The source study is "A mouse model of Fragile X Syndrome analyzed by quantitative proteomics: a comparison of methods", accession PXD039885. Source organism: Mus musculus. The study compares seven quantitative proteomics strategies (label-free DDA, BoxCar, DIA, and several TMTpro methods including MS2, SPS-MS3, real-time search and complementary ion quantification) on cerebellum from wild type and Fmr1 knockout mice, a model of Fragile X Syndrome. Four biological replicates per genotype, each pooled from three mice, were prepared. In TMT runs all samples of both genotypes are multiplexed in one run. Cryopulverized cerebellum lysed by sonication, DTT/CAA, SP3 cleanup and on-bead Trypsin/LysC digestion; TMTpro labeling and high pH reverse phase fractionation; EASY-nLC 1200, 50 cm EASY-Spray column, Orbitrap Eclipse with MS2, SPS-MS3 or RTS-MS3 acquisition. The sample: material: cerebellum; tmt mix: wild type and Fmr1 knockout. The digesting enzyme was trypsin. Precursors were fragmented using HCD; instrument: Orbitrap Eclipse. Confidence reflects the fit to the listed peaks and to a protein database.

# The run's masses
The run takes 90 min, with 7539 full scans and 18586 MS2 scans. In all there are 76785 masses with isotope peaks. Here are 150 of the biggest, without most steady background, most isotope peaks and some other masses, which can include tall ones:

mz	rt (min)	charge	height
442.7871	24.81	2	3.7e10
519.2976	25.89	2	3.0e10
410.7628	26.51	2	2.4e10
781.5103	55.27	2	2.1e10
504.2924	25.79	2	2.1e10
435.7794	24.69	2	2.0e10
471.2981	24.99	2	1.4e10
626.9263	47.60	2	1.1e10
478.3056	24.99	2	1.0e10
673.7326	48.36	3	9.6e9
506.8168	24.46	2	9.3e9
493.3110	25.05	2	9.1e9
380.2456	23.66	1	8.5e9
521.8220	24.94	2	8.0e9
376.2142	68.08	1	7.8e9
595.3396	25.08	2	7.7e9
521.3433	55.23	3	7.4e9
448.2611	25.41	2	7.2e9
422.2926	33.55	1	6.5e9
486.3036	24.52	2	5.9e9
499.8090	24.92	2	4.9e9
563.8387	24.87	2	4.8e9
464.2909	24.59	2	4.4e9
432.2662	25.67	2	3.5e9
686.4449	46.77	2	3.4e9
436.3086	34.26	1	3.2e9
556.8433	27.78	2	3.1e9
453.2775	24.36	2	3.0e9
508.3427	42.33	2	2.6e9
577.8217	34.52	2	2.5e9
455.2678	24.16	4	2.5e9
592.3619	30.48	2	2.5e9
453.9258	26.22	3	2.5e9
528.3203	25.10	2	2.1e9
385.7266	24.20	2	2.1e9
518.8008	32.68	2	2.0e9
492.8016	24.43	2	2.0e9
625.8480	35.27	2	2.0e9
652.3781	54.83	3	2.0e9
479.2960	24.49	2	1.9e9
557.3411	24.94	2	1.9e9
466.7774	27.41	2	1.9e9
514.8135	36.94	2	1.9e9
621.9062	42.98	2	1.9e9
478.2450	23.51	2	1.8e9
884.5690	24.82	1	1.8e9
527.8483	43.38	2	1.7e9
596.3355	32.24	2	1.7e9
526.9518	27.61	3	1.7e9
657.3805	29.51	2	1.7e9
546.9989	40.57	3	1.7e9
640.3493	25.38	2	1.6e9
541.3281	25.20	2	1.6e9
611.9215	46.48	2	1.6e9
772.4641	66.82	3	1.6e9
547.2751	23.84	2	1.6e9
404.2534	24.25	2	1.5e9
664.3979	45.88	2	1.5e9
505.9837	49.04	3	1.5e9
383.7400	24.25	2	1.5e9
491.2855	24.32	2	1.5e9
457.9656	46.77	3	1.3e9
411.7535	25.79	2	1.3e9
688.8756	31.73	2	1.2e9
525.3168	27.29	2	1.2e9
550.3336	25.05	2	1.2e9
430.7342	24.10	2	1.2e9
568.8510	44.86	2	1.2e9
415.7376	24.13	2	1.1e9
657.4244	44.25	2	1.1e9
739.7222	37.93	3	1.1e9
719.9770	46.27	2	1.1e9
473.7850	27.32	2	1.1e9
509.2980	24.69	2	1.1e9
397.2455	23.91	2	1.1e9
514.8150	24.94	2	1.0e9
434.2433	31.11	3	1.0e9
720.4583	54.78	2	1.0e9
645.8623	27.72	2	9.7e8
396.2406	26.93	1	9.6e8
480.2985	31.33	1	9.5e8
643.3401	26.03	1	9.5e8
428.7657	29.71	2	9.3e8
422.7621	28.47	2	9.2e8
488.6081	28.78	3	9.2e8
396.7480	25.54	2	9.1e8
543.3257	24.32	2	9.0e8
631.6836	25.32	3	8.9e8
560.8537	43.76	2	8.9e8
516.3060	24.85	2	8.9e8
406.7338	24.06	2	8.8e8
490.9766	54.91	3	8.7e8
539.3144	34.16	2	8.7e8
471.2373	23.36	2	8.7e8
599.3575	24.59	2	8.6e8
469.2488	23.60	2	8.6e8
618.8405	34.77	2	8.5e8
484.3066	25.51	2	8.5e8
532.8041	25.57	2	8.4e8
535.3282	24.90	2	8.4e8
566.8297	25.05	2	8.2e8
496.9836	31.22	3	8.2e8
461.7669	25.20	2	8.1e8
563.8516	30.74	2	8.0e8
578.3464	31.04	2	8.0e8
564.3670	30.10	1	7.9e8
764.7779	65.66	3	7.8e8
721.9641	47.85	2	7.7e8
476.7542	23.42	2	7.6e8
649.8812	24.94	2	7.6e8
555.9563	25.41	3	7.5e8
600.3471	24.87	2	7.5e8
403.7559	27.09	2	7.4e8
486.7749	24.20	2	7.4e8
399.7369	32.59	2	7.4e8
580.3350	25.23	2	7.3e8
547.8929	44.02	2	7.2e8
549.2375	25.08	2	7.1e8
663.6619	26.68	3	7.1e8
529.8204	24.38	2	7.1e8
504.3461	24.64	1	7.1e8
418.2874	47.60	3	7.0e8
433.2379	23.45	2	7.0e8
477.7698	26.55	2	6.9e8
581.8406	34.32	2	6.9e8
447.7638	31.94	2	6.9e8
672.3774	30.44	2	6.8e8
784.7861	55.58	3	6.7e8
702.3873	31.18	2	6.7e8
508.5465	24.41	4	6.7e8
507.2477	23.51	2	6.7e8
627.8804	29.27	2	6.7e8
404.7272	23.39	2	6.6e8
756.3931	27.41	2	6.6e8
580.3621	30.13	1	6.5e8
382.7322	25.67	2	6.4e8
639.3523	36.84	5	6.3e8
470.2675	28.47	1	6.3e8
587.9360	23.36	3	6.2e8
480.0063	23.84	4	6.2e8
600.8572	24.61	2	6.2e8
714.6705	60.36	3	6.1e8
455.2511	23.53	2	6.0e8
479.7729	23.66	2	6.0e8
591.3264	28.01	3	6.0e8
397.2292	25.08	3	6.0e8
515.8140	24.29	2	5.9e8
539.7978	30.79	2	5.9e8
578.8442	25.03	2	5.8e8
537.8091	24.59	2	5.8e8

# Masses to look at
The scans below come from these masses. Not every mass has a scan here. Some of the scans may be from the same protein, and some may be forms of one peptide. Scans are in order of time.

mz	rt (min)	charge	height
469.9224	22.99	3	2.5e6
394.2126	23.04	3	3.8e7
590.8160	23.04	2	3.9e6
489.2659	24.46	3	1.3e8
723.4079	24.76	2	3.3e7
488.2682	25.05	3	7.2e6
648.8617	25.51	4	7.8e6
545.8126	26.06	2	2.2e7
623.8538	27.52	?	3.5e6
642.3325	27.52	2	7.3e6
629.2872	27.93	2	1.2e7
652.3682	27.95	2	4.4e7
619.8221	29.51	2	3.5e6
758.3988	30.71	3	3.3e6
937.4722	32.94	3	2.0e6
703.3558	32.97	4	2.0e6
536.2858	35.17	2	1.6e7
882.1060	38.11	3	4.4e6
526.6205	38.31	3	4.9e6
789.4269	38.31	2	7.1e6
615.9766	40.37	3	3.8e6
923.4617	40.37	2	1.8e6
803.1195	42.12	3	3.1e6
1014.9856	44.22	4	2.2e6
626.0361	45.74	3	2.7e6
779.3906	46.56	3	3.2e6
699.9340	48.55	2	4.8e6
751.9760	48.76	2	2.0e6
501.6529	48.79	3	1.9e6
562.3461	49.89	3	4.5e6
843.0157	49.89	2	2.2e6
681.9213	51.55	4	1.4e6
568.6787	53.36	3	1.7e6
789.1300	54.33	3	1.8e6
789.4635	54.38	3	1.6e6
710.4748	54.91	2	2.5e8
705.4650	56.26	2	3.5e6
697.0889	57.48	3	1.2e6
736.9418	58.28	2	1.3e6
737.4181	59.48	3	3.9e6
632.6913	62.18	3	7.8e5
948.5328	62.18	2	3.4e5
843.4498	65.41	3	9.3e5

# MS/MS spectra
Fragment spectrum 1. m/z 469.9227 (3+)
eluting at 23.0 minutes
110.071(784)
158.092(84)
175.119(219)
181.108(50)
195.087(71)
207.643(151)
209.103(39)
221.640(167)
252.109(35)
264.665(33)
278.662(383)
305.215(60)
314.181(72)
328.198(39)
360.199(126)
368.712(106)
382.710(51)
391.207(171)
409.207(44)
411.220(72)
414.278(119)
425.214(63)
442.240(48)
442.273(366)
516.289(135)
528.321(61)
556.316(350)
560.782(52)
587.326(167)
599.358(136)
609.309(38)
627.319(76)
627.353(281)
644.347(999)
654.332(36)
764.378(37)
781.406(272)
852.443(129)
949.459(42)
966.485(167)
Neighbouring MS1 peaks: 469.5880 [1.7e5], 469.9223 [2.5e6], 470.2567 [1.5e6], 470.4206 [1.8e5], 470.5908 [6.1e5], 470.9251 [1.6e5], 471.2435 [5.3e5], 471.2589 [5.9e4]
Peaks accounted for:
imm. H 110.071
y1-NH3 158.092
y1 175.119
AH-CO internal 181.108
HG internal 195.087
AH internal 209.103
b1²⁺ 221.640
b2²⁺ 278.662
intact tag 305.215
b3²⁺ 314.181
y3-NH3 328.198
b4²⁺ 382.710
y8²⁺ 391.207
b5²⁺ 411.220
a1 414.278
y4-NH3 442.240
b1 442.273
y5 516.289
a2 528.321
b2 556.316
b9²⁺ 560.782
y6 587.326
a3 599.358
y7-NH3 627.319
b3 627.353
y7 644.347
y8-NH3 764.378
y8 781.406
y9 852.443
y10-NH3 949.459
y10 966.485
Call: (+304.21)-HNAHGAGNGLR
Conf.: 99%
From: Protein phosphatase 1B (Ppm1b, P36993)

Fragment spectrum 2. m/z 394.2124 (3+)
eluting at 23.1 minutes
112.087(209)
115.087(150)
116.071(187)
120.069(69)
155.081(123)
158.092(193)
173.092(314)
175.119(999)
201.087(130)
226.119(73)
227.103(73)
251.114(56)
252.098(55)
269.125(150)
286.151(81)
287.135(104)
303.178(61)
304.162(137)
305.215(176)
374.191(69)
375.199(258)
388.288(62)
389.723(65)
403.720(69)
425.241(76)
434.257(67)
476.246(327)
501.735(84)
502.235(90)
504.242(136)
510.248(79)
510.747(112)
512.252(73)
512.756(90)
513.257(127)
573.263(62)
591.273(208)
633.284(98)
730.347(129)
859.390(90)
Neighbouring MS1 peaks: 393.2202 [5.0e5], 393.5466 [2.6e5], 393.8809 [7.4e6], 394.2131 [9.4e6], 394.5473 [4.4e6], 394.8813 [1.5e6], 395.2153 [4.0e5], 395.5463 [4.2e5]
Peaks accounted for:
imm. R-NH3 112.087
TA-H2O internal 155.081
y1-NH3 158.092
TA internal 173.092
y1 175.119
AE internal 201.087
y2-H2O 286.151
y2-NH3 287.135
y2 304.162
intact tag 305.215
y6²⁺ 374.191
y3 375.199
b4²⁺ 403.720
b1 434.257
y4 476.246
y5-H2O 573.263
y5 591.273
y6-NH3 730.347
Call: (+304.21)-ERDTAER
Conf.: 99%
From: Protein bassoon (Bsn, O88737)

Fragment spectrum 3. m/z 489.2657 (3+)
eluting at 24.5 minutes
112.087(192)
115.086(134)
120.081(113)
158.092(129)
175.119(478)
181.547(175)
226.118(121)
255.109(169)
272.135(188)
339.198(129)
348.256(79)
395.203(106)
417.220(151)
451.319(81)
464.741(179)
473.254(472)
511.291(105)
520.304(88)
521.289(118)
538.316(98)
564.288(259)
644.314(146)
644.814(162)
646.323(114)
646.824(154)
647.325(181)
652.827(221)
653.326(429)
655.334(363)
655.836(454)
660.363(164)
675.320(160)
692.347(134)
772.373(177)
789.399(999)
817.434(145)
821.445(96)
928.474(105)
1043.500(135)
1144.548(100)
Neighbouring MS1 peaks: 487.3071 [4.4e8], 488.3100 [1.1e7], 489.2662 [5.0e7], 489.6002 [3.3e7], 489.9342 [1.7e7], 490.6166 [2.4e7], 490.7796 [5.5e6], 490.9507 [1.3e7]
Peaks accounted for:
imm. R-NH3 112.087
imm. F 120.081
y1-NH3 158.092
y1 175.119
PQ internal 226.118
y2-NH3 272.135
b3²⁺ 339.198
y6²⁺ 395.203
y3 417.220
y7-NH3²⁺ 464.741
y7²⁺ 473.254
b2 521.289
y4 564.288
b3-NH3 660.363
y5-NH3 675.320
y5 692.347
y6-NH3 772.373
y6 789.399
y7-NH3 928.474
y8-NH3 1043.500
Call: (+304.21)-TDRPQFQNR
Conf.: 99%
From: Heterogeneous nuclear ribonucleoprotein U-like protein 1 (Hnrnpul1, Q8VDM6)

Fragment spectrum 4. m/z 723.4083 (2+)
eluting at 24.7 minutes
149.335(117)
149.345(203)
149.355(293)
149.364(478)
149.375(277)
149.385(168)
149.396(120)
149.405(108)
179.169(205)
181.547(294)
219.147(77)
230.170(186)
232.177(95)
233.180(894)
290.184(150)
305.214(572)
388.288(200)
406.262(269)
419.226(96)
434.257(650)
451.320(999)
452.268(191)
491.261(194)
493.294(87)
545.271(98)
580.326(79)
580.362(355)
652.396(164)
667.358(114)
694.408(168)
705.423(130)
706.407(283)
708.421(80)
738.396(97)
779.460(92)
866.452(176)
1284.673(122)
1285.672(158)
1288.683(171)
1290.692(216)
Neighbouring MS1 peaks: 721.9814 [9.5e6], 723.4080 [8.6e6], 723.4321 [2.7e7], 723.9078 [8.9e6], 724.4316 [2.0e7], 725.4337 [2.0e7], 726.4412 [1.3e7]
Peaks accounted for:
intact tag 305.214
b1 406.262
y1 451.320
b2 493.294
b3 580.326
y2 580.362
b4 667.358
y3 708.421
b5 738.396
y4 779.460
b6 866.452
Call: (+304.21)-TSSSAQEK(+304.21)
Conf.: 99%
From: Protein bassoon (Bsn, O88737)

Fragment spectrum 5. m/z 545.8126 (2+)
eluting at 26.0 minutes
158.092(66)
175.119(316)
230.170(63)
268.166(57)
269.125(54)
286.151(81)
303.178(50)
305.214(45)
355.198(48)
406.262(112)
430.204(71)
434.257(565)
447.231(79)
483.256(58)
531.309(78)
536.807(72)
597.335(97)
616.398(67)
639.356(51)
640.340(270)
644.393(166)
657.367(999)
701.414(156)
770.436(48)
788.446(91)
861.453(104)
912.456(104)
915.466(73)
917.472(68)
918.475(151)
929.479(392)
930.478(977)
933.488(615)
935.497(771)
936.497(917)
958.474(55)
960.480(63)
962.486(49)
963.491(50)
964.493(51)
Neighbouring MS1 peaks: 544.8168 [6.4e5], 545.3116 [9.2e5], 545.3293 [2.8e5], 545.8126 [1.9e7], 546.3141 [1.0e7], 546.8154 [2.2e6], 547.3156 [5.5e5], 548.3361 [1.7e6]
Peaks accounted for:
y1-NH3 158.092
y1 175.119
PLG internal 268.166
y2-NH3 286.151
y2 303.178
intact tag 305.214
PLGS internal 355.198
a1 406.262
y4-NH3 430.204
b1 434.257
y4 447.231
PLGSQ internal 483.256
b2 531.309
precursor-H2O²⁺ 536.807
a3 616.398
y6-H2O 639.356
y6-NH3 640.340
b3 644.393
y6 657.367
b4 701.414
b5-H2O 770.436
b5 788.446
Call: (+304.21)-EPLGSQR
Conf.: 99%
From: Protein bassoon (Bsn, O88737)

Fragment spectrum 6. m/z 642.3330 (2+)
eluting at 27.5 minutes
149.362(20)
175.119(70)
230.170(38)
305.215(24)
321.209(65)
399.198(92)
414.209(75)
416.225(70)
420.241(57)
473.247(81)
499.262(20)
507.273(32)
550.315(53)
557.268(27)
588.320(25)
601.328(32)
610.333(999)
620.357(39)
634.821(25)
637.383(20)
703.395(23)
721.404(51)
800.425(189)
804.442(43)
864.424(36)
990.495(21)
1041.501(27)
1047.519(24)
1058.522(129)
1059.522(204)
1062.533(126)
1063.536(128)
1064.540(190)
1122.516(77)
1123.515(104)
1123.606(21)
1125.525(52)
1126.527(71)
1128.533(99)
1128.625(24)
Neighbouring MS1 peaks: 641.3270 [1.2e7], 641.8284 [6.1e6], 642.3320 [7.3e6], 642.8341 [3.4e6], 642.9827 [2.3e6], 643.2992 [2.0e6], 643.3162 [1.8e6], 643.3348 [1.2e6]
Peaks accounted for:
y1 175.119
intact tag 305.215
y4-NH3 399.198
y4 416.225
b1 420.241
y5-CH4SO 499.262
b2 507.273
precursor-CH4SO²⁺ 610.333
b3 620.357
b4-H2O 703.395
b4 721.404
y8-CH4SO 800.425
b5-CH4SO 804.442
y8 864.424
Call: (+304.21)-DSLTM(+15.99)PGSR
Conf.: 90%
From: Serine/threonine-protein kinase MARK2 (Mark2, Q05512)

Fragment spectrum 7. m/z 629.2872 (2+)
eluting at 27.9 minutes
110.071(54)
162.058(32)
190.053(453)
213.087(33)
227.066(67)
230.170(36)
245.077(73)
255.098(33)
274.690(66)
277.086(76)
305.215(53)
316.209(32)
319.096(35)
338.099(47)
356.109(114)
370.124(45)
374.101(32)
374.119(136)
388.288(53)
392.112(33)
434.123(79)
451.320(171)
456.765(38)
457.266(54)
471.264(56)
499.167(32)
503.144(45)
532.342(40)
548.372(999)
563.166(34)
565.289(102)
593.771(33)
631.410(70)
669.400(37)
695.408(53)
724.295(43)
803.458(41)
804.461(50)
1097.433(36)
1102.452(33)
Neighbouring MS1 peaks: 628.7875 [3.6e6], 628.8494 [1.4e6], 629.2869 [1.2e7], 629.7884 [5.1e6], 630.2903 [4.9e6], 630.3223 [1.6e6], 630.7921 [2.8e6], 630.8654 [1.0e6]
Peaks accounted for:
a1 162.058
b1 190.053
ED-H2O internal 227.066
ED internal 245.077
b2-CH4SO 255.098
EM(+15.99) internal 277.086
intact tag 305.215
b2 319.096
EDE-H2O internal 356.109
b3-CH4SO 370.124
DEM(+15.99)-H2O internal 374.101
EDE internal 374.119
DEM(+15.99) internal 392.112
b3 434.123
y1 451.320
b4-CH4SO 499.167
y2 548.372
b4 563.166
y3-CH4SO 631.410
y3 695.408
Call: (+42.01)-M(+15.99)EDEM(+15.99)PK(+304.21)
Conf.: 99%
From: Cytotoxic granule associated RNA binding protein TIA1 (Tia1, P52912)

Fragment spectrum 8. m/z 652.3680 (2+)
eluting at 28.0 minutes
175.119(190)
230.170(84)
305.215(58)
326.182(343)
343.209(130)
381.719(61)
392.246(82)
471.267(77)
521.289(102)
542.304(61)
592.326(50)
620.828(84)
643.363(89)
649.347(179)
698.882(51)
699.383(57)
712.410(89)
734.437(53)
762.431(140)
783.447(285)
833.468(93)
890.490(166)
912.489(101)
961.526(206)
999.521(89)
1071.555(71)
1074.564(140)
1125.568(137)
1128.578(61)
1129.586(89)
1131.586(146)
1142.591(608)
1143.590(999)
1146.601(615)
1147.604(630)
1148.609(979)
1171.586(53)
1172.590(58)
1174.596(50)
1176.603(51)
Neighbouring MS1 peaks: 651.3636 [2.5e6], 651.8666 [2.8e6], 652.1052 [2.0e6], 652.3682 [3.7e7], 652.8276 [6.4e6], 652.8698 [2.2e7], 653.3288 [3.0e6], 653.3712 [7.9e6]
Peaks accounted for:
y1 175.119
intact tag 305.215
y3-NH3 326.182
y3 343.209
b1 392.246
y5 471.267
b2 521.289
y6 542.304
b3 592.326
precursor-H2O²⁺ 643.363
b4 649.347
y8 712.410
a5 734.437
b5 762.431
y9 783.447
b6 833.468
b7 890.490
y10 912.489
b8 961.526
Call: (+304.21)-SEAGLAGAPAR
Conf.: 99%
From: AP-3 complex subunit sigma-1 (Ap3s1, Q9DCR2)

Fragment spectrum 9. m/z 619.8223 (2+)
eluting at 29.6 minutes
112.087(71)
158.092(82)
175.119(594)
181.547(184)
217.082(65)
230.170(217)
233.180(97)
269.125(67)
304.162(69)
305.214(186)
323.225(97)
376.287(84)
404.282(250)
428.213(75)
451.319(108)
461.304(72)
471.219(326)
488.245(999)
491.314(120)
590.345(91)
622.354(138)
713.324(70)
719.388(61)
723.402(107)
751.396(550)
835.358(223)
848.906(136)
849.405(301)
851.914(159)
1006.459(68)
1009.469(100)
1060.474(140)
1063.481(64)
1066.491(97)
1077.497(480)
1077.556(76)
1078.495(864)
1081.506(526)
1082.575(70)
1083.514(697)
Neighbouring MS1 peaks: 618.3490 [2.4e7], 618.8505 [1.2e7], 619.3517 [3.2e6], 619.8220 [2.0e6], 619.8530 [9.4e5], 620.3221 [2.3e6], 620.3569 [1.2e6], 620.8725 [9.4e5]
Peaks accounted for:
imm. R-NH3 112.087
y1-NH3 158.092
y1 175.119
y2 304.162
intact tag 305.214
a1 376.287
b1 404.282
y4-NH3 471.219
y4 488.245
b2 491.314
b3 622.354
a4 723.402
b4 751.396
y7 835.358
Call: (+304.21)-VSMEPSER
Conf.: 99%
From: F-actin-uncapping protein LRRC16A (Carmil1, Q6EDY6)

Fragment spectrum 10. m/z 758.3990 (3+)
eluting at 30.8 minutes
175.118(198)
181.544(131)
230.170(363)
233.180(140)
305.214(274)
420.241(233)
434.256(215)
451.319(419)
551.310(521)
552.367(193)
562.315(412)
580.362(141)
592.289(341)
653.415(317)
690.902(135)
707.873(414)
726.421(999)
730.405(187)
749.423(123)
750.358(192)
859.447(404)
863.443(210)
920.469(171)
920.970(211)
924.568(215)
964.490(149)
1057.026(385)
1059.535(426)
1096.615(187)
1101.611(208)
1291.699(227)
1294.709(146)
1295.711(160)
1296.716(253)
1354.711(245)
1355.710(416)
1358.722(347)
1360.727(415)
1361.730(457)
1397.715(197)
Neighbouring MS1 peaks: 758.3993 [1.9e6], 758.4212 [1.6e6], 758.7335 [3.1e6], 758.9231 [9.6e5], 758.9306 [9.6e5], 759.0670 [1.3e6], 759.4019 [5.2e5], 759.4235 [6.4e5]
Peaks accounted for:
y1 175.118
intact tag 305.214
b1 434.256
y11²⁺ 551.310
b3 562.315
y14²⁺ 707.873
b5 730.405
b6 859.447
y19²⁺ 920.469
y19²⁺ iso1 920.970
y11 1101.611
y14-NH3 1397.715
Call: (+304.21)-EAGPAEPTDSSGALQGGLRR
Conf.: 90%
From: Protein bassoon (Bsn, O88737)

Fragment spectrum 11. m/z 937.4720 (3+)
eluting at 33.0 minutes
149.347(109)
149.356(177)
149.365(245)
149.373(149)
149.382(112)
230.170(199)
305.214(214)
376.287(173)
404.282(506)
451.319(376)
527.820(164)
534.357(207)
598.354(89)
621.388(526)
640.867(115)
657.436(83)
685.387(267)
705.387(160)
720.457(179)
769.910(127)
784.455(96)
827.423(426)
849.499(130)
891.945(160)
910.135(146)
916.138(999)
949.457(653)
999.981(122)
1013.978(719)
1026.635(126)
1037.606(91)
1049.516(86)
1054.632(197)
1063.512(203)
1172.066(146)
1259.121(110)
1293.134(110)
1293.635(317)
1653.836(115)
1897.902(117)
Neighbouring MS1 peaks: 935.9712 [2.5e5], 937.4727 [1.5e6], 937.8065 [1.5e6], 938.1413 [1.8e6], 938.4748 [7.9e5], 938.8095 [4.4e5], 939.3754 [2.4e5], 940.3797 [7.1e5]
Peaks accounted for:
intact tag 305.214
a1 376.287
b1 404.282
y1 451.319
b7²⁺ 527.820
y2-CH4SO 534.357
y2 598.354
y3-CH4SO 621.388
b9²⁺ 640.867
b3 657.436
y3 685.387
b10²⁺ 705.387
y4-CH4SO 720.457
b11²⁺ 769.910
y4 784.455
b12²⁺ 827.423
y5-CH4SO 849.499
b13²⁺ 891.945
precursor-CH4SO³⁺ 916.138
b14²⁺ 949.457
b15²⁺ 1013.978
a7 1026.635
b7-NH3 1037.606
b7 1054.632
b16²⁺ 1063.512
b12 1653.836
b14 1897.902
Call: (+304.21)-VPRPTAQPEEEDEDEVSM(+15.99)K(+304.21)
Conf.: 99%
From: FK506-binding protein 15 (Fkbp15, Q6P9Q6)

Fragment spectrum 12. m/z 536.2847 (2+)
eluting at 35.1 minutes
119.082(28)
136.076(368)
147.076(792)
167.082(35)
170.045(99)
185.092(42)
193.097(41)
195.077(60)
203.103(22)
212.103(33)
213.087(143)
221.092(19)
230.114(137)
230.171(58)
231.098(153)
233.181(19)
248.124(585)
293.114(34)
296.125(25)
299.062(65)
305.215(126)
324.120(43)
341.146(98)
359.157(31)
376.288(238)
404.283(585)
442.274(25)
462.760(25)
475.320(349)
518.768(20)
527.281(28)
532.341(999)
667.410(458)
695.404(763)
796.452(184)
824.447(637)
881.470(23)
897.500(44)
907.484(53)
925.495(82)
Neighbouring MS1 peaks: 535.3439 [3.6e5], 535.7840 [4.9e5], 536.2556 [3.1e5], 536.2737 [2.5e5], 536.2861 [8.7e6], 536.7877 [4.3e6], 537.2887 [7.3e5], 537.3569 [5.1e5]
Peaks accounted for:
imm. Y 136.076
y1 147.076
GY-CO internal 193.097
GY internal 221.092
y2-H2O 230.114
y2-NH3 231.098
y2 248.124
YE internal 293.114
intact tag 305.215
y3-H2O 359.157
a1 376.288
b1 404.283
b2 475.320
precursor-H2O²⁺ 527.281
b3 532.341
a4 667.410
b4 695.404
a5 796.452
b5 824.447
a6 897.500
b6-H2O 907.484
b6 925.495
Call: (+304.21)-VAGYETQ
Conf.: 98%
From: Cytotoxic granule associated RNA binding protein TIA1 (Tia1, P52912)

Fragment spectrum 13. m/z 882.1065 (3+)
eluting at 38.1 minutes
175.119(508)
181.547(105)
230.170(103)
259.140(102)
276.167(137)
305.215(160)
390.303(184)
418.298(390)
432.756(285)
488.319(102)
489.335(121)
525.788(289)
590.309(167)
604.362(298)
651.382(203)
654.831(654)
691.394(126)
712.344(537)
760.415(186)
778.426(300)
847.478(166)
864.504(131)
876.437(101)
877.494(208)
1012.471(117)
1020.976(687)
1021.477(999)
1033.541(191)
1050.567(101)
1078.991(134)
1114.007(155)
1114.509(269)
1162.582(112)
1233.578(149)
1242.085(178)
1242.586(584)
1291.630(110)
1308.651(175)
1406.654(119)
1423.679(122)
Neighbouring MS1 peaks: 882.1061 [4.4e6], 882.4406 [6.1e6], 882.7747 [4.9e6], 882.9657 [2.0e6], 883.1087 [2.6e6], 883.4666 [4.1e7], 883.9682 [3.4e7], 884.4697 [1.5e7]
Peaks accounted for:
y1 175.119
y2-NH3 259.140
y2 276.167
intact tag 305.215
a1 390.303
b1 418.298
y7²⁺ 432.756
y4 488.319
b2 489.335
y9²⁺ 525.788
y10²⁺ 590.309
b3 604.362
y5 651.382
y11²⁺ 654.831
b4 691.394
y12²⁺ 712.344
b5-H2O 760.415
b5 778.426
y7-NH3 847.478
y7 864.504
precursor-NH3³⁺ 876.437
b6 877.494
y18-NH3²⁺ 1012.471
y18²⁺ 1020.976
y18²⁺ iso1 1021.477
y9-NH3 1033.541
y9 1050.567
b17²⁺ 1078.991
y20²⁺ 1114.007
y20²⁺ iso1 1114.509
y10-NH3 1162.582
y11-NH3 1291.630
y11 1308.651
y12-NH3 1406.654
y12 1423.679
Call: (+304.21)-IADSSVQTDDEEGEGRYLVTR
Conf.: 99%
From: Protein bassoon (Bsn, O88737)

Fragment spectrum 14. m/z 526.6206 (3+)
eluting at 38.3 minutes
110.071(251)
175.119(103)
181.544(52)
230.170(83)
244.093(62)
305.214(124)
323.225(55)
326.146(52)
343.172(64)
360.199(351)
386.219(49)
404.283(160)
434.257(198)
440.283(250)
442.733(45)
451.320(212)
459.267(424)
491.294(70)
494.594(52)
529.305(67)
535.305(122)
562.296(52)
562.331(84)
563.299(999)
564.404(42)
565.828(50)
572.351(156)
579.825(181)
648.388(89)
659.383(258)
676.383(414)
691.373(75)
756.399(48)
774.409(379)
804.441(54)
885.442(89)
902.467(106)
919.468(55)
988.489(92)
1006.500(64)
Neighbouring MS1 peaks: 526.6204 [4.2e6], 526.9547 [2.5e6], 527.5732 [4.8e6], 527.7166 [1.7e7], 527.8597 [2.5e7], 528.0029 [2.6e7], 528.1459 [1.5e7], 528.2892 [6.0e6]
Peaks accounted for:
y1 175.119
QD internal 244.093
intact tag 305.214
y3-NH3 343.172
y3 360.199
b1 434.257
y8-H2O²⁺ 442.733
y4 459.267
a2 535.305
b2 563.299
y5 572.351
a3 648.388
y6 659.383
b3 676.383
y7-H2O 756.399
y7 774.409
b4 804.441
y8-NH3 885.442
y8 902.467
b5 919.468
b6-H2O 988.489
b6 1006.500
Call: (+304.21)-EEIQDSLVGQR
Conf.: 99%
From: Serine/threonine-protein kinase MARK2 (Mark2, Q05512)

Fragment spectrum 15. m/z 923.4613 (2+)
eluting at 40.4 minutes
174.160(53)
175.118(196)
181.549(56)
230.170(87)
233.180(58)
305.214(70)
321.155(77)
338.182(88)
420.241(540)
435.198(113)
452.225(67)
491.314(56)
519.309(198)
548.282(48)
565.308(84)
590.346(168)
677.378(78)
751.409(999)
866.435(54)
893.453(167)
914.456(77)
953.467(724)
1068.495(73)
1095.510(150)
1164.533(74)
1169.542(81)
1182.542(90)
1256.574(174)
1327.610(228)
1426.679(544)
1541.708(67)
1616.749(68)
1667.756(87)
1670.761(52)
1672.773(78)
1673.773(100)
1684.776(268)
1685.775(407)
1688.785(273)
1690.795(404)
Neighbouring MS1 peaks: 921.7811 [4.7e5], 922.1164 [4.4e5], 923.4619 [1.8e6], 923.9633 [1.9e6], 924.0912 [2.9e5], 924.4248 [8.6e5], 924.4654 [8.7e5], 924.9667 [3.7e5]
Peaks accounted for:
y1 175.118
intact tag 305.214
y2-NH3 321.155
y2 338.182
b1 420.241
y3-NH3 435.198
y3 452.225
a2 491.314
b2 519.309
y4-NH3 548.282
y4 565.308
b3 590.346
b4 677.378
y6 751.409
y7 866.435
b6 893.453
precursor-H2O²⁺ 914.456
y8 953.467
y9 1068.495
b8 1095.510
b9-H2O 1164.533
y10 1169.542
b9 1182.542
y11 1256.574
y12 1327.610
y13 1426.679
Call: (+304.21)-DVASTDSDSVLNYR
Conf.: 99%
From: Bridge-like lipid transfer protein family member 3B (Bltp3b, A2RSJ4)

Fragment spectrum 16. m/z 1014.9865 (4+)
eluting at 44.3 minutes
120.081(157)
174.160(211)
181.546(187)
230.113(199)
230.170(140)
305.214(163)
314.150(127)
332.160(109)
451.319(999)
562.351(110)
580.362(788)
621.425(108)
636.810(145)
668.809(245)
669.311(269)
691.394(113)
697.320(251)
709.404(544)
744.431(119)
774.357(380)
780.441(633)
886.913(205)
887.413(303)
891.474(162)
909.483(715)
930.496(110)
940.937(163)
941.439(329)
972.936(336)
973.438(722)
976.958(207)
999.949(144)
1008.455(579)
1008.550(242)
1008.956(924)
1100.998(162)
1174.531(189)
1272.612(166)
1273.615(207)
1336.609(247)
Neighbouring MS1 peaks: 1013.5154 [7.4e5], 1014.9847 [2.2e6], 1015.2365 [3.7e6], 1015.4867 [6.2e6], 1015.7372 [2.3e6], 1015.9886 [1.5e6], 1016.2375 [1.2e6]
Peaks accounted for:
imm. F 120.081
TQ internal 230.113
intact tag 305.214
PSF-H2O internal 314.150
PSF internal 332.160
y1 451.319
y2-H2O 562.351
y2 580.362
b10²⁺ 668.809
b10²⁺ iso1 669.311
y3-H2O 691.394
b11²⁺ 697.320
y3 709.404
b4 744.431
b13²⁺ 774.357
y4 780.441
b15²⁺ 886.913
b15²⁺ iso1 887.413
y5-H2O 891.474
y5 909.483
b6 930.496
b17²⁺ 972.936
b17²⁺ iso1 973.438
b18-NH3²⁺ 999.949
b18²⁺ 1008.455
y6 1008.550
b18²⁺ iso1 1008.956
b10-CH4SO 1272.612
b10-CH4SO iso1 1273.615
b10 1336.609
Call: (+304.21)-RGPEGEGSM(+15.99)DGPGPQGDAPSFLSDSATQVEAEEK(+304.21)
Conf.: 90%
From: Ubiquitin carboxyl-terminal hydrolase 19 (Usp19, Q3UJD6)

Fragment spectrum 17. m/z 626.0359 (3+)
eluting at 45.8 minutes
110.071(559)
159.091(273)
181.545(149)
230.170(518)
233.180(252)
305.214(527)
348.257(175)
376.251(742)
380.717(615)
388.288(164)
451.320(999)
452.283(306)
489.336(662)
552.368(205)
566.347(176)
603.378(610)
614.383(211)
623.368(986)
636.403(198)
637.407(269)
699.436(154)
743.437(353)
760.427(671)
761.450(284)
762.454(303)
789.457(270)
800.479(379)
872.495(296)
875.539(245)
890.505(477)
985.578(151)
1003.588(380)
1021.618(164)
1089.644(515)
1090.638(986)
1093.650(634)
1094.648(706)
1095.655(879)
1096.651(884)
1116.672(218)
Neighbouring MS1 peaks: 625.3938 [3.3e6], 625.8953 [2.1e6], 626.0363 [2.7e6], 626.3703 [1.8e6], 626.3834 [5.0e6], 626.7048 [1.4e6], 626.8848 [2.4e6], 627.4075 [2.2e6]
Peaks accounted for:
imm. H 110.071
imm. W 159.091
intact tag 305.214
a1 348.257
b1 376.251
y4²⁺ 380.717
y1 451.320
b2 489.336
y2 566.347
b3 603.378
y3 623.368
y4 760.427
b4 789.457
b5-H2O 872.495
b5 890.505
b6-H2O 985.578
b6 1003.588
b7 1116.672
Call: (+304.21)-AINWTLIHGDK(+304.21)
Conf.: 99%
From: Cytosolic 10-formyltetrahydrofolate dehydrogenase (Aldh1l1, Q8R0Y6)

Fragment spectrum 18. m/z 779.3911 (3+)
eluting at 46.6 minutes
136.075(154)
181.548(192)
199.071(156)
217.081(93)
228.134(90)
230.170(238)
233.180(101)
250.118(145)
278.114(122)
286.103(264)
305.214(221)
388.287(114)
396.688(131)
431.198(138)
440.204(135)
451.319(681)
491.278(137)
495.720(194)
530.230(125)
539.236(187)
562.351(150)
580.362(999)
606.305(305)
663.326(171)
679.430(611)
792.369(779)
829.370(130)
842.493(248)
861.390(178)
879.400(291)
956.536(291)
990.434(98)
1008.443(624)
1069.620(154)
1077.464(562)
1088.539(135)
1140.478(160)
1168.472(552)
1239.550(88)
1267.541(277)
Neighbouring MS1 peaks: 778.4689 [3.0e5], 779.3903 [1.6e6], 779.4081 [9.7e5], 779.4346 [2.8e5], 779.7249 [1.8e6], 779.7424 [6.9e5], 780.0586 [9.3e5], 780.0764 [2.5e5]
Peaks accounted for:
imm. Y 136.075
ES-H2O internal 199.071
ES internal 217.081
IN internal 228.134
NY-CO internal 250.118
NY internal 278.114
intact tag 305.214
y1 451.319
b2 491.278
y2-H2O 562.351
y2 580.362
b3 606.305
b4 663.326
y3 679.430
b5 792.369
y4 842.493
b6-H2O 861.390
b6 879.400
y5 956.536
b7-H2O 990.434
b7 1008.443
y6 1069.620
a8 1140.478
b8 1168.472
a9 1239.550
b9 1267.541
Call: (+304.21)-GEDGESEC(+57.02)VINYVEK(+304.21)
Conf.: 99%
From: Cytosolic 10-formyltetrahydrofolate dehydrogenase (Aldh1l1, Q8R0Y6)

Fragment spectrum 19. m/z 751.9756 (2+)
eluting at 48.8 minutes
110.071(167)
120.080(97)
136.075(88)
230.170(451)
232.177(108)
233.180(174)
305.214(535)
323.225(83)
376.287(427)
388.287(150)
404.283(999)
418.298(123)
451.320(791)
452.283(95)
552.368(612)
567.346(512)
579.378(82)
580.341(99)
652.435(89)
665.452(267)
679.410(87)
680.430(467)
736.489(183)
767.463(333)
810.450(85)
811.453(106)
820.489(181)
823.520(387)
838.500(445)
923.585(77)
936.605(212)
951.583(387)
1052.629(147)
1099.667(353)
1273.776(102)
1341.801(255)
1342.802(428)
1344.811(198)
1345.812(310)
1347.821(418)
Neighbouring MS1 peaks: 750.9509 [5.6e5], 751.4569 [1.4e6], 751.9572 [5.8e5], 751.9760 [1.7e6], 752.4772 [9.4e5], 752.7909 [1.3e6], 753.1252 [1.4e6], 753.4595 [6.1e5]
Peaks accounted for:
imm. Y 136.075
intact tag 305.214
a1 376.287
b1 404.283
y1 451.320
y2 552.368
b2 567.346
a3 652.435
y3 665.452
b3 680.430
y4 736.489
b4 767.463
b5-H2O 820.489
y5 823.520
b5 838.500
a6 923.585
y6 936.605
b6 951.583
b7 1052.629
y7 1099.667
Call: (+304.21)-VYLSAITK(+304.21)
Conf.: 99%
From: WASH complex subunit 5 (Washc5, Q8C2E7)

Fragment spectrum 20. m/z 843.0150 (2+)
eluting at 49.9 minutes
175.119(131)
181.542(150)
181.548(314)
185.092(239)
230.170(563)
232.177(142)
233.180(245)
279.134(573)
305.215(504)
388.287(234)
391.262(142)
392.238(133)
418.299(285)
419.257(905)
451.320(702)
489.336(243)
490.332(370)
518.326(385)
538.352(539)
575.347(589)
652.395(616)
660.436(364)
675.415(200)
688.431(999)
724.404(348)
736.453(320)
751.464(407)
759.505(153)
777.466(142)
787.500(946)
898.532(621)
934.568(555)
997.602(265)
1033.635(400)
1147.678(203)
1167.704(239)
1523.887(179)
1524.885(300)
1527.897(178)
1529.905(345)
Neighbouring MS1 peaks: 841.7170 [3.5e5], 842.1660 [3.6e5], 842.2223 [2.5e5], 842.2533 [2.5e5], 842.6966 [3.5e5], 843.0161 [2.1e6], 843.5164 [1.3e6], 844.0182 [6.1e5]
Peaks accounted for:
intact tag 305.215
a1 391.262
b1 419.257
y1 451.320
a2 490.332
b2 518.326
y2 538.352
b3 575.347
y3 652.395
a4 660.436
b4 688.431
y4 751.464
a5 759.505
b5 787.500
y5 898.532
b6 934.568
y6 997.602
b7 1033.635
b8 1147.678
y8 1167.704
Call: (+304.21)-NVGLVFVNSK(+304.21)
Conf.: 99%
From: Mineralization regulator ANKH (Ankh, Q9JHZ2)

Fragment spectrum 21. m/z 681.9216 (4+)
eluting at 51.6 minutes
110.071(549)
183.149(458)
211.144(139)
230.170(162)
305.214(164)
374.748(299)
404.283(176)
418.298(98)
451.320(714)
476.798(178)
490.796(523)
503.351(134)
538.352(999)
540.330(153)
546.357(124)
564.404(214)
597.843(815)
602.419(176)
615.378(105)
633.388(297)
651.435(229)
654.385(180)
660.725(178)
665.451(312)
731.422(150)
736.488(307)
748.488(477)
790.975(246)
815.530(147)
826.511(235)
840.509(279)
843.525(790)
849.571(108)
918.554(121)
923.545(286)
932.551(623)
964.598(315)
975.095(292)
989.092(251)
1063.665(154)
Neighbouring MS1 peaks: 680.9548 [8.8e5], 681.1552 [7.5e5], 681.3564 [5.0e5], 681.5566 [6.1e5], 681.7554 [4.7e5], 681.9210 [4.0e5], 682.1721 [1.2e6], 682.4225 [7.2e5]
Peaks accounted for:
IP-CO internal 183.149
IP internal 211.144
intact tag 305.214
y4²⁺ 374.748
b1 404.283
y1 451.320
b2 503.351
y2 538.352
b3 602.419
y3 651.435
y4 748.488
b11²⁺ 790.975
b12²⁺ 840.509
b14-H2O²⁺ 923.545
b14²⁺ 932.551
b15²⁺ 989.092
Call: (+304.21)-VVVLEVQQRPQVPSIPISK(+304.21)
Conf.: 99%
From: Ubiquitin carboxyl-terminal hydrolase 19 (Usp19, Q3UJD6)
Probably mixed in: (+304.21)-LGASPLHVDLATLK(+304.21), 3+, precursor 681.75. Ions: b3 546.357, y2 564.404, b4 633.388, y3 665.451, y4 736.488, b6 843.525, y5 849.571, y6 964.598, y7 1063.665

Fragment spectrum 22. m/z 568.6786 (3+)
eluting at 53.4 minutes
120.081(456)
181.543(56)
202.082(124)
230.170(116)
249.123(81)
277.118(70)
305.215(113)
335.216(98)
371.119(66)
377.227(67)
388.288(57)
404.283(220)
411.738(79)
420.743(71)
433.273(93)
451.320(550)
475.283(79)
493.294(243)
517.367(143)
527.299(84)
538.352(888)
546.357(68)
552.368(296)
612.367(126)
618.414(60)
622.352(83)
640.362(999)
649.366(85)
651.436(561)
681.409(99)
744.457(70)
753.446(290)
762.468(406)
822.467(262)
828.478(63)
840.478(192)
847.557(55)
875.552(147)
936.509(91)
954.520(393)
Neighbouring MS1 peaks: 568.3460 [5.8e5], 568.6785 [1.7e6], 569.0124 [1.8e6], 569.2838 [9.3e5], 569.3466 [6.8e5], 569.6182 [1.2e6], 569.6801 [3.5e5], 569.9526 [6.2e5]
Peaks accounted for:
imm. F 120.081
SN internal 202.082
TF internal 249.123
intact tag 305.215
y1 451.320
b2-H2O 475.283
b2 493.294
y2 538.352
a3 612.367
b3-H2O 622.352
b3 640.362
y3 651.436
b4 753.446
b5-H2O 822.467
b5 840.478
b6-H2O 936.509
b6 954.520
Call: (+304.21)-STFISNVLSK(+304.21)
Conf.: 99%
From: Protein ELYS (Ahctf1, Q8CJF7)

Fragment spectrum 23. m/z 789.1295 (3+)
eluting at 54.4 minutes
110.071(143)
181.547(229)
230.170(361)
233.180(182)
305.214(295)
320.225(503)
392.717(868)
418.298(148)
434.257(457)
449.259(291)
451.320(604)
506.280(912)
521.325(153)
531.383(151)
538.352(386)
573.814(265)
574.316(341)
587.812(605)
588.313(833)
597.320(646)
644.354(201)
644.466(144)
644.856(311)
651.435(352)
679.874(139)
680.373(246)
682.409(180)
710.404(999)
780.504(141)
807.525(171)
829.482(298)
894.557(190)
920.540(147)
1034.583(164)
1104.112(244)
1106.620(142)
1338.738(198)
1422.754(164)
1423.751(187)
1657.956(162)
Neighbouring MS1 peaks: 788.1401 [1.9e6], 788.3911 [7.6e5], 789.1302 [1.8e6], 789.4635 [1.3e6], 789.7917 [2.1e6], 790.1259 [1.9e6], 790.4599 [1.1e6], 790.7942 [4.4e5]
Peaks accounted for:
imm. H 110.071
intact tag 305.214
b5²⁺ 392.717
b6²⁺ 449.259
y1 451.320
b7²⁺ 506.280
y2-NH3 521.325
y2 538.352
b8²⁺ 587.812
b8²⁺ iso1 588.313
b9²⁺ 644.354
b9²⁺ iso1 644.856
y3 651.435
b10²⁺ 679.874
y5 807.525
y6 894.557
Call: (+304.21)-VAGHDINYLALSGVLSK(+304.21)
Conf.: 99%
From: Alpha-methylacyl-CoA racemase (Amacr, O09174)

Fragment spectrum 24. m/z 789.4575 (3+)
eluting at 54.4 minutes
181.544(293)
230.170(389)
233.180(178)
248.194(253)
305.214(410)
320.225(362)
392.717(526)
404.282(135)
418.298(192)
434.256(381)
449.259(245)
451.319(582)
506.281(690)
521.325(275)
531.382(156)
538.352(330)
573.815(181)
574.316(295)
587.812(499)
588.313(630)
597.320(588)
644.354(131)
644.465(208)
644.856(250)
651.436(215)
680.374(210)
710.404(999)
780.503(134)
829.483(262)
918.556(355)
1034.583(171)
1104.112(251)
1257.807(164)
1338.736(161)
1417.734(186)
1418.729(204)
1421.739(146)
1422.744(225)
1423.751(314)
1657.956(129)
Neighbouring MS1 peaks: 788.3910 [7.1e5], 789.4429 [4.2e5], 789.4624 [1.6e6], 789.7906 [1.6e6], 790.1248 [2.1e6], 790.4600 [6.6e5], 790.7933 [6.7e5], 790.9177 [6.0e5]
Peaks accounted for: no assignments
Call: unidentified

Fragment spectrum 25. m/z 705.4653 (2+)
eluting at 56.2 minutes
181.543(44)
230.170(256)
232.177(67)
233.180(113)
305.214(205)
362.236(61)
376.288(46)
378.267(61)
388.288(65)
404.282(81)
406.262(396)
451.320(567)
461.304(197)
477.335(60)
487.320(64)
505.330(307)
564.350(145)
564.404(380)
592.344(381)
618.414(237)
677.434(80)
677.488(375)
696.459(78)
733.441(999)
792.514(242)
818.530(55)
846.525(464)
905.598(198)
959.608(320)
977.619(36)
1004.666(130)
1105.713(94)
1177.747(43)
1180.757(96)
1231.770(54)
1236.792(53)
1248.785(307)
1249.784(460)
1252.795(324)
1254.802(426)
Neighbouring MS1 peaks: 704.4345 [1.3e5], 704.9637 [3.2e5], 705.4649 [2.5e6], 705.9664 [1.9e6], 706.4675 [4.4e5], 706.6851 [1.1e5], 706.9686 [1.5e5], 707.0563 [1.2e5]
Peaks accounted for:
intact tag 305.214
a1 378.267
b1 406.262
y1 451.320
a2 477.335
b2-H2O 487.320
b2 505.330
y2 564.404
b3 618.414
y3 677.488
precursor-H2O²⁺ 696.459
b4 733.441
y4 792.514
a5 818.530
b5 846.525
y5 905.598
b6 959.608
y6 1004.666
Call: (+304.21)-TVLDILK(+304.21)
Conf.: 80%
Could also be: (+304.21)-TVLDLLK(+304.21), probability 20%
The I/L forms fit the peaks equally well.
From: Ankyrin repeat and sterile alpha motif domain-containing protein 1B (Anks1b, Q8BIZ1) (or a close relative)

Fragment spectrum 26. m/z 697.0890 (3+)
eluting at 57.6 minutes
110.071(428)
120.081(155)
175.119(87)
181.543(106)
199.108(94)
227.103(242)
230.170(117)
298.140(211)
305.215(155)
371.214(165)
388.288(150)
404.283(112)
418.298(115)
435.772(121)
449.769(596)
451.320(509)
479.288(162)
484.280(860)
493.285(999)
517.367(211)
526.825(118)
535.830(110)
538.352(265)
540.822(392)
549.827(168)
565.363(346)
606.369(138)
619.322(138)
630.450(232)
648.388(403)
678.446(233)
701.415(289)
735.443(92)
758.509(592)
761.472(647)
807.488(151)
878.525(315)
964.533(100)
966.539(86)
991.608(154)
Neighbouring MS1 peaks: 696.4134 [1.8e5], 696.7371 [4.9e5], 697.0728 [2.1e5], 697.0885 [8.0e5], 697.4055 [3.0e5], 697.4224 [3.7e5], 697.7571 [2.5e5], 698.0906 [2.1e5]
Peaks accounted for:
imm. H 110.071
intact tag 305.215
b1 418.298
b5²⁺ 449.769
y1 451.320
b6-H2O²⁺ 484.280
b6²⁺ 493.285
b7-H2O²⁺ 540.822
b7²⁺ 549.827
y2 565.363
b8²⁺ 606.369
b3 648.388
y3 678.446
b4 761.472
y4 807.488
y5 878.525
y6 991.608
Call: (+304.21)-ITELHSIIAELNK(+304.21)
Conf.: 99%
From: Mutated in colorectal cancers (Mcc, G3UW40)

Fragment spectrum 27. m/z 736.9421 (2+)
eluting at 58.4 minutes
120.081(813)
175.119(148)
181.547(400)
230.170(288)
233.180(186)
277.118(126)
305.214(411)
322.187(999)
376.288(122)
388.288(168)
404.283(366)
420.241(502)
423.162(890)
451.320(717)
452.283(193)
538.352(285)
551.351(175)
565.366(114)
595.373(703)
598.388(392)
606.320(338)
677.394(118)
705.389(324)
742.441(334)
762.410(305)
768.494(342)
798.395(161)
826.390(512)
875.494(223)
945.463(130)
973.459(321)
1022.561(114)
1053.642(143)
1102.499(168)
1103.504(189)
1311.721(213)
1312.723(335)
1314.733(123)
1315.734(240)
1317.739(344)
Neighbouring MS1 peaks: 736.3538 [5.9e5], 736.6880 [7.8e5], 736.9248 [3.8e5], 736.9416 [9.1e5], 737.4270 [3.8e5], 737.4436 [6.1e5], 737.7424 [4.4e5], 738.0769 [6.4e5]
Peaks accounted for:
imm. F 120.081
intact tag 305.214
b1 420.241
y1 451.320
y2 598.388
b2 606.320
a3 677.394
b3 705.389
b4 762.410
y4 768.494
b5 875.494
b6 1022.561
y6 1053.642
Call: (+304.21)-DWVGIFK(+304.21)
Conf.: 99%
From: Tax1-binding protein 1 homolog (Tax1bp1, Q3UKC1)

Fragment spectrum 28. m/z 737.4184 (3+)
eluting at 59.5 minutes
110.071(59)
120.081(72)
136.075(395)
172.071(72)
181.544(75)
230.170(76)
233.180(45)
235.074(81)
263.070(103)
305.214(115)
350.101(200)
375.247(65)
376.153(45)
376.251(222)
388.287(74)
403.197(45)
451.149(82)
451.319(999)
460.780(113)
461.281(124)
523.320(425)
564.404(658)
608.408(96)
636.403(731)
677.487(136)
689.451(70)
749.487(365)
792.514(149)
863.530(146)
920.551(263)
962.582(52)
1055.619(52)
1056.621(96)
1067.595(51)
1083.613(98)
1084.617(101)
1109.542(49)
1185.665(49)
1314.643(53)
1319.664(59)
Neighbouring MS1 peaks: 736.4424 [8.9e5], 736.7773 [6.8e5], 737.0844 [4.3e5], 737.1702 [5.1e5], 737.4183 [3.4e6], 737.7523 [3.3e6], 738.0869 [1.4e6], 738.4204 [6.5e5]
Peaks accounted for:
imm. F 120.081
imm. Y 136.075
NG internal 172.071
SM(+15.99) internal 235.074
M(+15.99)D internal 263.070
intact tag 305.214
SM(+15.99)D internal 350.101
M(+15.99)DL internal 376.153
b1 376.251
TSM(+15.99)D internal 451.149
y1 451.319
b2 523.320
y2 564.404
a3 608.408
b3 636.403
y3 677.487
b4 749.487
y4 792.514
b5 863.530
b6 920.551
y6-CH4SO 962.582
a7 1055.619
b7 1083.613
b7 iso1 1084.617
Call: (+304.21)-AFLINGYTSM(+15.99)DLLK(+304.21)
Conf.: 99%
From: Ankyrin repeat and sterile alpha motif domain-containing protein 1B (Anks1b, Q8BIZ1)

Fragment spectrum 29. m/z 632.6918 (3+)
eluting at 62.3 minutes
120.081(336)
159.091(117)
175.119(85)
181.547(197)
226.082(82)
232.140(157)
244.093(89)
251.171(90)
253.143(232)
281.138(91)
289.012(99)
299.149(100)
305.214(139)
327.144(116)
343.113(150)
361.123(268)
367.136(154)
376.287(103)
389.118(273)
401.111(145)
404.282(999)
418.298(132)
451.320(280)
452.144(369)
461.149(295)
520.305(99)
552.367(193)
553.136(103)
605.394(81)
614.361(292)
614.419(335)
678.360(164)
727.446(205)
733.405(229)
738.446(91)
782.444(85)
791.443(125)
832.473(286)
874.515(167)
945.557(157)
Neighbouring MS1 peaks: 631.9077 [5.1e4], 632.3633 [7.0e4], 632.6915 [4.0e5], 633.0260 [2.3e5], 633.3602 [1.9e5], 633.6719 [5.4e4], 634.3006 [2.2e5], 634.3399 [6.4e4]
Peaks accounted for:
imm. F 120.081
y1 175.119
y2 232.140
intact tag 305.214
a1 376.287
b1 404.282
y6-CH4SO 614.361
b3 614.419
y6 678.360
y7-CH4SO 727.446
y7 791.443
y8-CH4SO 874.515
Call: (+304.21)-VPINETFISM(+15.99)VIGR
Conf.: 90%
From: WASH complex subunit 5 (Washc5, Q8C2E7)

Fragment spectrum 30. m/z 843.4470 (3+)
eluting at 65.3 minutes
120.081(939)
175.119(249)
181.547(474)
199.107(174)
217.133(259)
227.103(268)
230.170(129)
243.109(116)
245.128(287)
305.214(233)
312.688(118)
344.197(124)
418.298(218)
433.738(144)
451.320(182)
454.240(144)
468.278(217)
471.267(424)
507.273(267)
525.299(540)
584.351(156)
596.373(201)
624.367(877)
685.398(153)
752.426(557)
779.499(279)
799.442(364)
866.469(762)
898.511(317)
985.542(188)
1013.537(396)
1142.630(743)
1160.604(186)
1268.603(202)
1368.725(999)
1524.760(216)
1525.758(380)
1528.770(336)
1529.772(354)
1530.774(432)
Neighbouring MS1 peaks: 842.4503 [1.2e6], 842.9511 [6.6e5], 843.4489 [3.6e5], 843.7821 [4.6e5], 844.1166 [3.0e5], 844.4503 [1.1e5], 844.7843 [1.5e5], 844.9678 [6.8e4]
Peaks accounted for:
imm. F 120.081
y1 175.119
PE-CO internal 199.107
FP-CO internal 217.133
PE internal 227.103
QN internal 243.109
FP internal 245.128
intact tag 305.214
PFV internal 344.197
y4-NH3 454.240
b1 468.278
y4 471.267
b2 525.299
y5 584.351
a3 596.373
b3 624.367
y6 685.398
b4 752.426
y7 799.442
b5 866.469
y8 898.511
a6 985.542
b6 1013.537
y10 1142.630
b7 1160.604
y12 1368.725
Call: (+304.21)-YGVQNFFPEPFVNTLPQAR
Conf.: 99%
From: Eomesodermin homolog (Eomes, O54839)

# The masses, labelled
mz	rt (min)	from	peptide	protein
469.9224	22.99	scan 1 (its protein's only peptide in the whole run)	(+304.21)-HNAHGAGNGLR	Ppm1b (rests on one peptide)
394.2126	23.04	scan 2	(+304.21)-ERDTAER	Bsn
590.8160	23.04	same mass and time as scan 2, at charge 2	(+304.21)-ERDTAER	Bsn
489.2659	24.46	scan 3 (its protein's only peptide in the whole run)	(+304.21)-TDRPQFQNR	Hnrnpul1 (rests on one peptide)
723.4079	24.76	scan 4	(+304.21)-TSSSAQEK(+304.21)	Bsn
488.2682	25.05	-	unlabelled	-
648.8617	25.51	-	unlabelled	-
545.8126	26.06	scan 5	(+304.21)-EPLGSQR	Bsn
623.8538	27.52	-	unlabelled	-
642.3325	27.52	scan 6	(+304.21)-DSLTM(+15.99)PGSR	Mark2
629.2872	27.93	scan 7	(+42.01)-M(+15.99)EDEM(+15.99)PK(+304.21)	Tia1
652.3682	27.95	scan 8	(+304.21)-SEAGLAGAPAR	Ap3s1
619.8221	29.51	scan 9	(+304.21)-VSMEPSER	Carmil1
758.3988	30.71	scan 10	(+304.21)-EAGPAEPTDSSGALQGGLRR	Bsn
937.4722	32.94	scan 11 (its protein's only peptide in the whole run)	(+304.21)-VPRPTAQPEEEDEDEVSM(+15.99)K(+304.21)	Fkbp15 (rests on one peptide)
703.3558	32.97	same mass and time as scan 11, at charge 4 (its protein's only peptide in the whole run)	(+304.21)-VPRPTAQPEEEDEDEVSM(+15.99)K(+304.21)	Fkbp15 (rests on one peptide)
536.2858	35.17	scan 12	(+304.21)-VAGYETQ	Tia1
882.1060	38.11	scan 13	(+304.21)-IADSSVQTDDEEGEGRYLVTR	Bsn
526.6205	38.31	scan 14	(+304.21)-EEIQDSLVGQR	Mark2
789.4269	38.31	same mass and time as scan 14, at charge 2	(+304.21)-EEIQDSLVGQR	Mark2
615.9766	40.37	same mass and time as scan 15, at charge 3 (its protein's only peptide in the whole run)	(+304.21)-DVASTDSDSVLNYR	Bltp3b (rests on one peptide)
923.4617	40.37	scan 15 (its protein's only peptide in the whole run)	(+304.21)-DVASTDSDSVLNYR	Bltp3b (rests on one peptide)
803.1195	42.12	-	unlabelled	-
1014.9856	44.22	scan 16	(+304.21)-RGPEGEGSM(+15.99)DGPGPQGDAPSFLSDSATQVEAEEK(+304.21)	Usp19
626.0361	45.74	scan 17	(+304.21)-AINWTLIHGDK(+304.21)	Aldh1l1
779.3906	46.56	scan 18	(+304.21)-GEDGESEC(+57.02)VINYVEK(+304.21)	Aldh1l1
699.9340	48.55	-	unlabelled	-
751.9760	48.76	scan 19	(+304.21)-VYLSAITK(+304.21)	Washc5
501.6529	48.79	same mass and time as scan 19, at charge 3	(+304.21)-VYLSAITK(+304.21)	Washc5
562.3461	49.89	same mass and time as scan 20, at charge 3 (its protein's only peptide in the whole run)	(+304.21)-NVGLVFVNSK(+304.21)	Ankh (rests on one peptide)
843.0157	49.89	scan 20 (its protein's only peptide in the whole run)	(+304.21)-NVGLVFVNSK(+304.21)	Ankh (rests on one peptide)
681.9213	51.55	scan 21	(+304.21)-VVVLEVQQRPQVPSIPISK(+304.21)	Usp19
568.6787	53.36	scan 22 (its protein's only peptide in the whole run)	(+304.21)-STFISNVLSK(+304.21)	Ahctf1 (rests on one peptide)
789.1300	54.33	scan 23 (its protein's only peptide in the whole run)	(+304.21)-VAGHDINYLALSGVLSK(+304.21)	Amacr (rests on one peptide)
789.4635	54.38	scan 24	unlabelled	-
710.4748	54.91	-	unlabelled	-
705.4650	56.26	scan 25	(+304.21)-TVLDILK(+304.21) (I or L uncertain)	Anks1b (or a close relative)
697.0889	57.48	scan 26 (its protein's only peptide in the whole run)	(+304.21)-ITELHSIIAELNK(+304.21)	Mcc (rests on one peptide)
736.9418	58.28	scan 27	(+304.21)-DWVGIFK(+304.21)	Tax1bp1
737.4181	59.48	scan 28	(+304.21)-AFLINGYTSM(+15.99)DLLK(+304.21)	Anks1b
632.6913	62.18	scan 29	(+304.21)-VPINETFISM(+15.99)VIGR	Washc5
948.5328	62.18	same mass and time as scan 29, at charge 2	(+304.21)-VPINETFISM(+15.99)VIGR	Washc5
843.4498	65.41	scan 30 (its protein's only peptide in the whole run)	(+304.21)-YGVQNFFPEPFVNTLPQAR	Eomes (rests on one peptide)

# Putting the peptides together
- Scans 2, 4, 5, 10 and 13: 5 peptides of Protein bassoon (Bsn, O88737). These scans cover residues 81-87, 614-621, 921-940, 2588-2608 and 3479-3485 of its 3942 residues.
- Scans 6 and 14: 2 peptides of Serine/threonine-protein kinase MARK2 (Mark2, Q05512). These scans cover residues 340-350 and 501-509 of its 776 residues.
- Scans 7 and 12: 2 peptides of Cytotoxic granule associated RNA binding protein TIA1 (Tia1, P52912). These scans cover residues 1-7 and 380-386 of its 386 residues.
- Scans 16 and 21: 2 peptides of Ubiquitin carboxyl-terminal hydrolase 19 (Usp19, Q3UJD6). These scans cover residues 213-246 and 814-832 of its 1360 residues.
- Scans 17 and 18: 2 peptides of Cytosolic 10-formyltetrahydrofolate dehydrogenase (Aldh1l1, Q8R0Y6). These scans cover residues 118-128 and 397-411 of its 902 residues.
- Scans 19 and 29: 2 peptides of WASH complex subunit 5 (Washc5, Q8C2E7). These scans cover residues 215-228 and 929-936 of its 1159 residues.
- Scans 25 and 28: 2 peptides of Ankyrin repeat and sterile alpha motif domain-containing protein 1B (Anks1b, Q8BIZ1). These scans cover residues 261-267 and 903-916 of its 1259 residues. 1 of the peptides could also come from a close relative.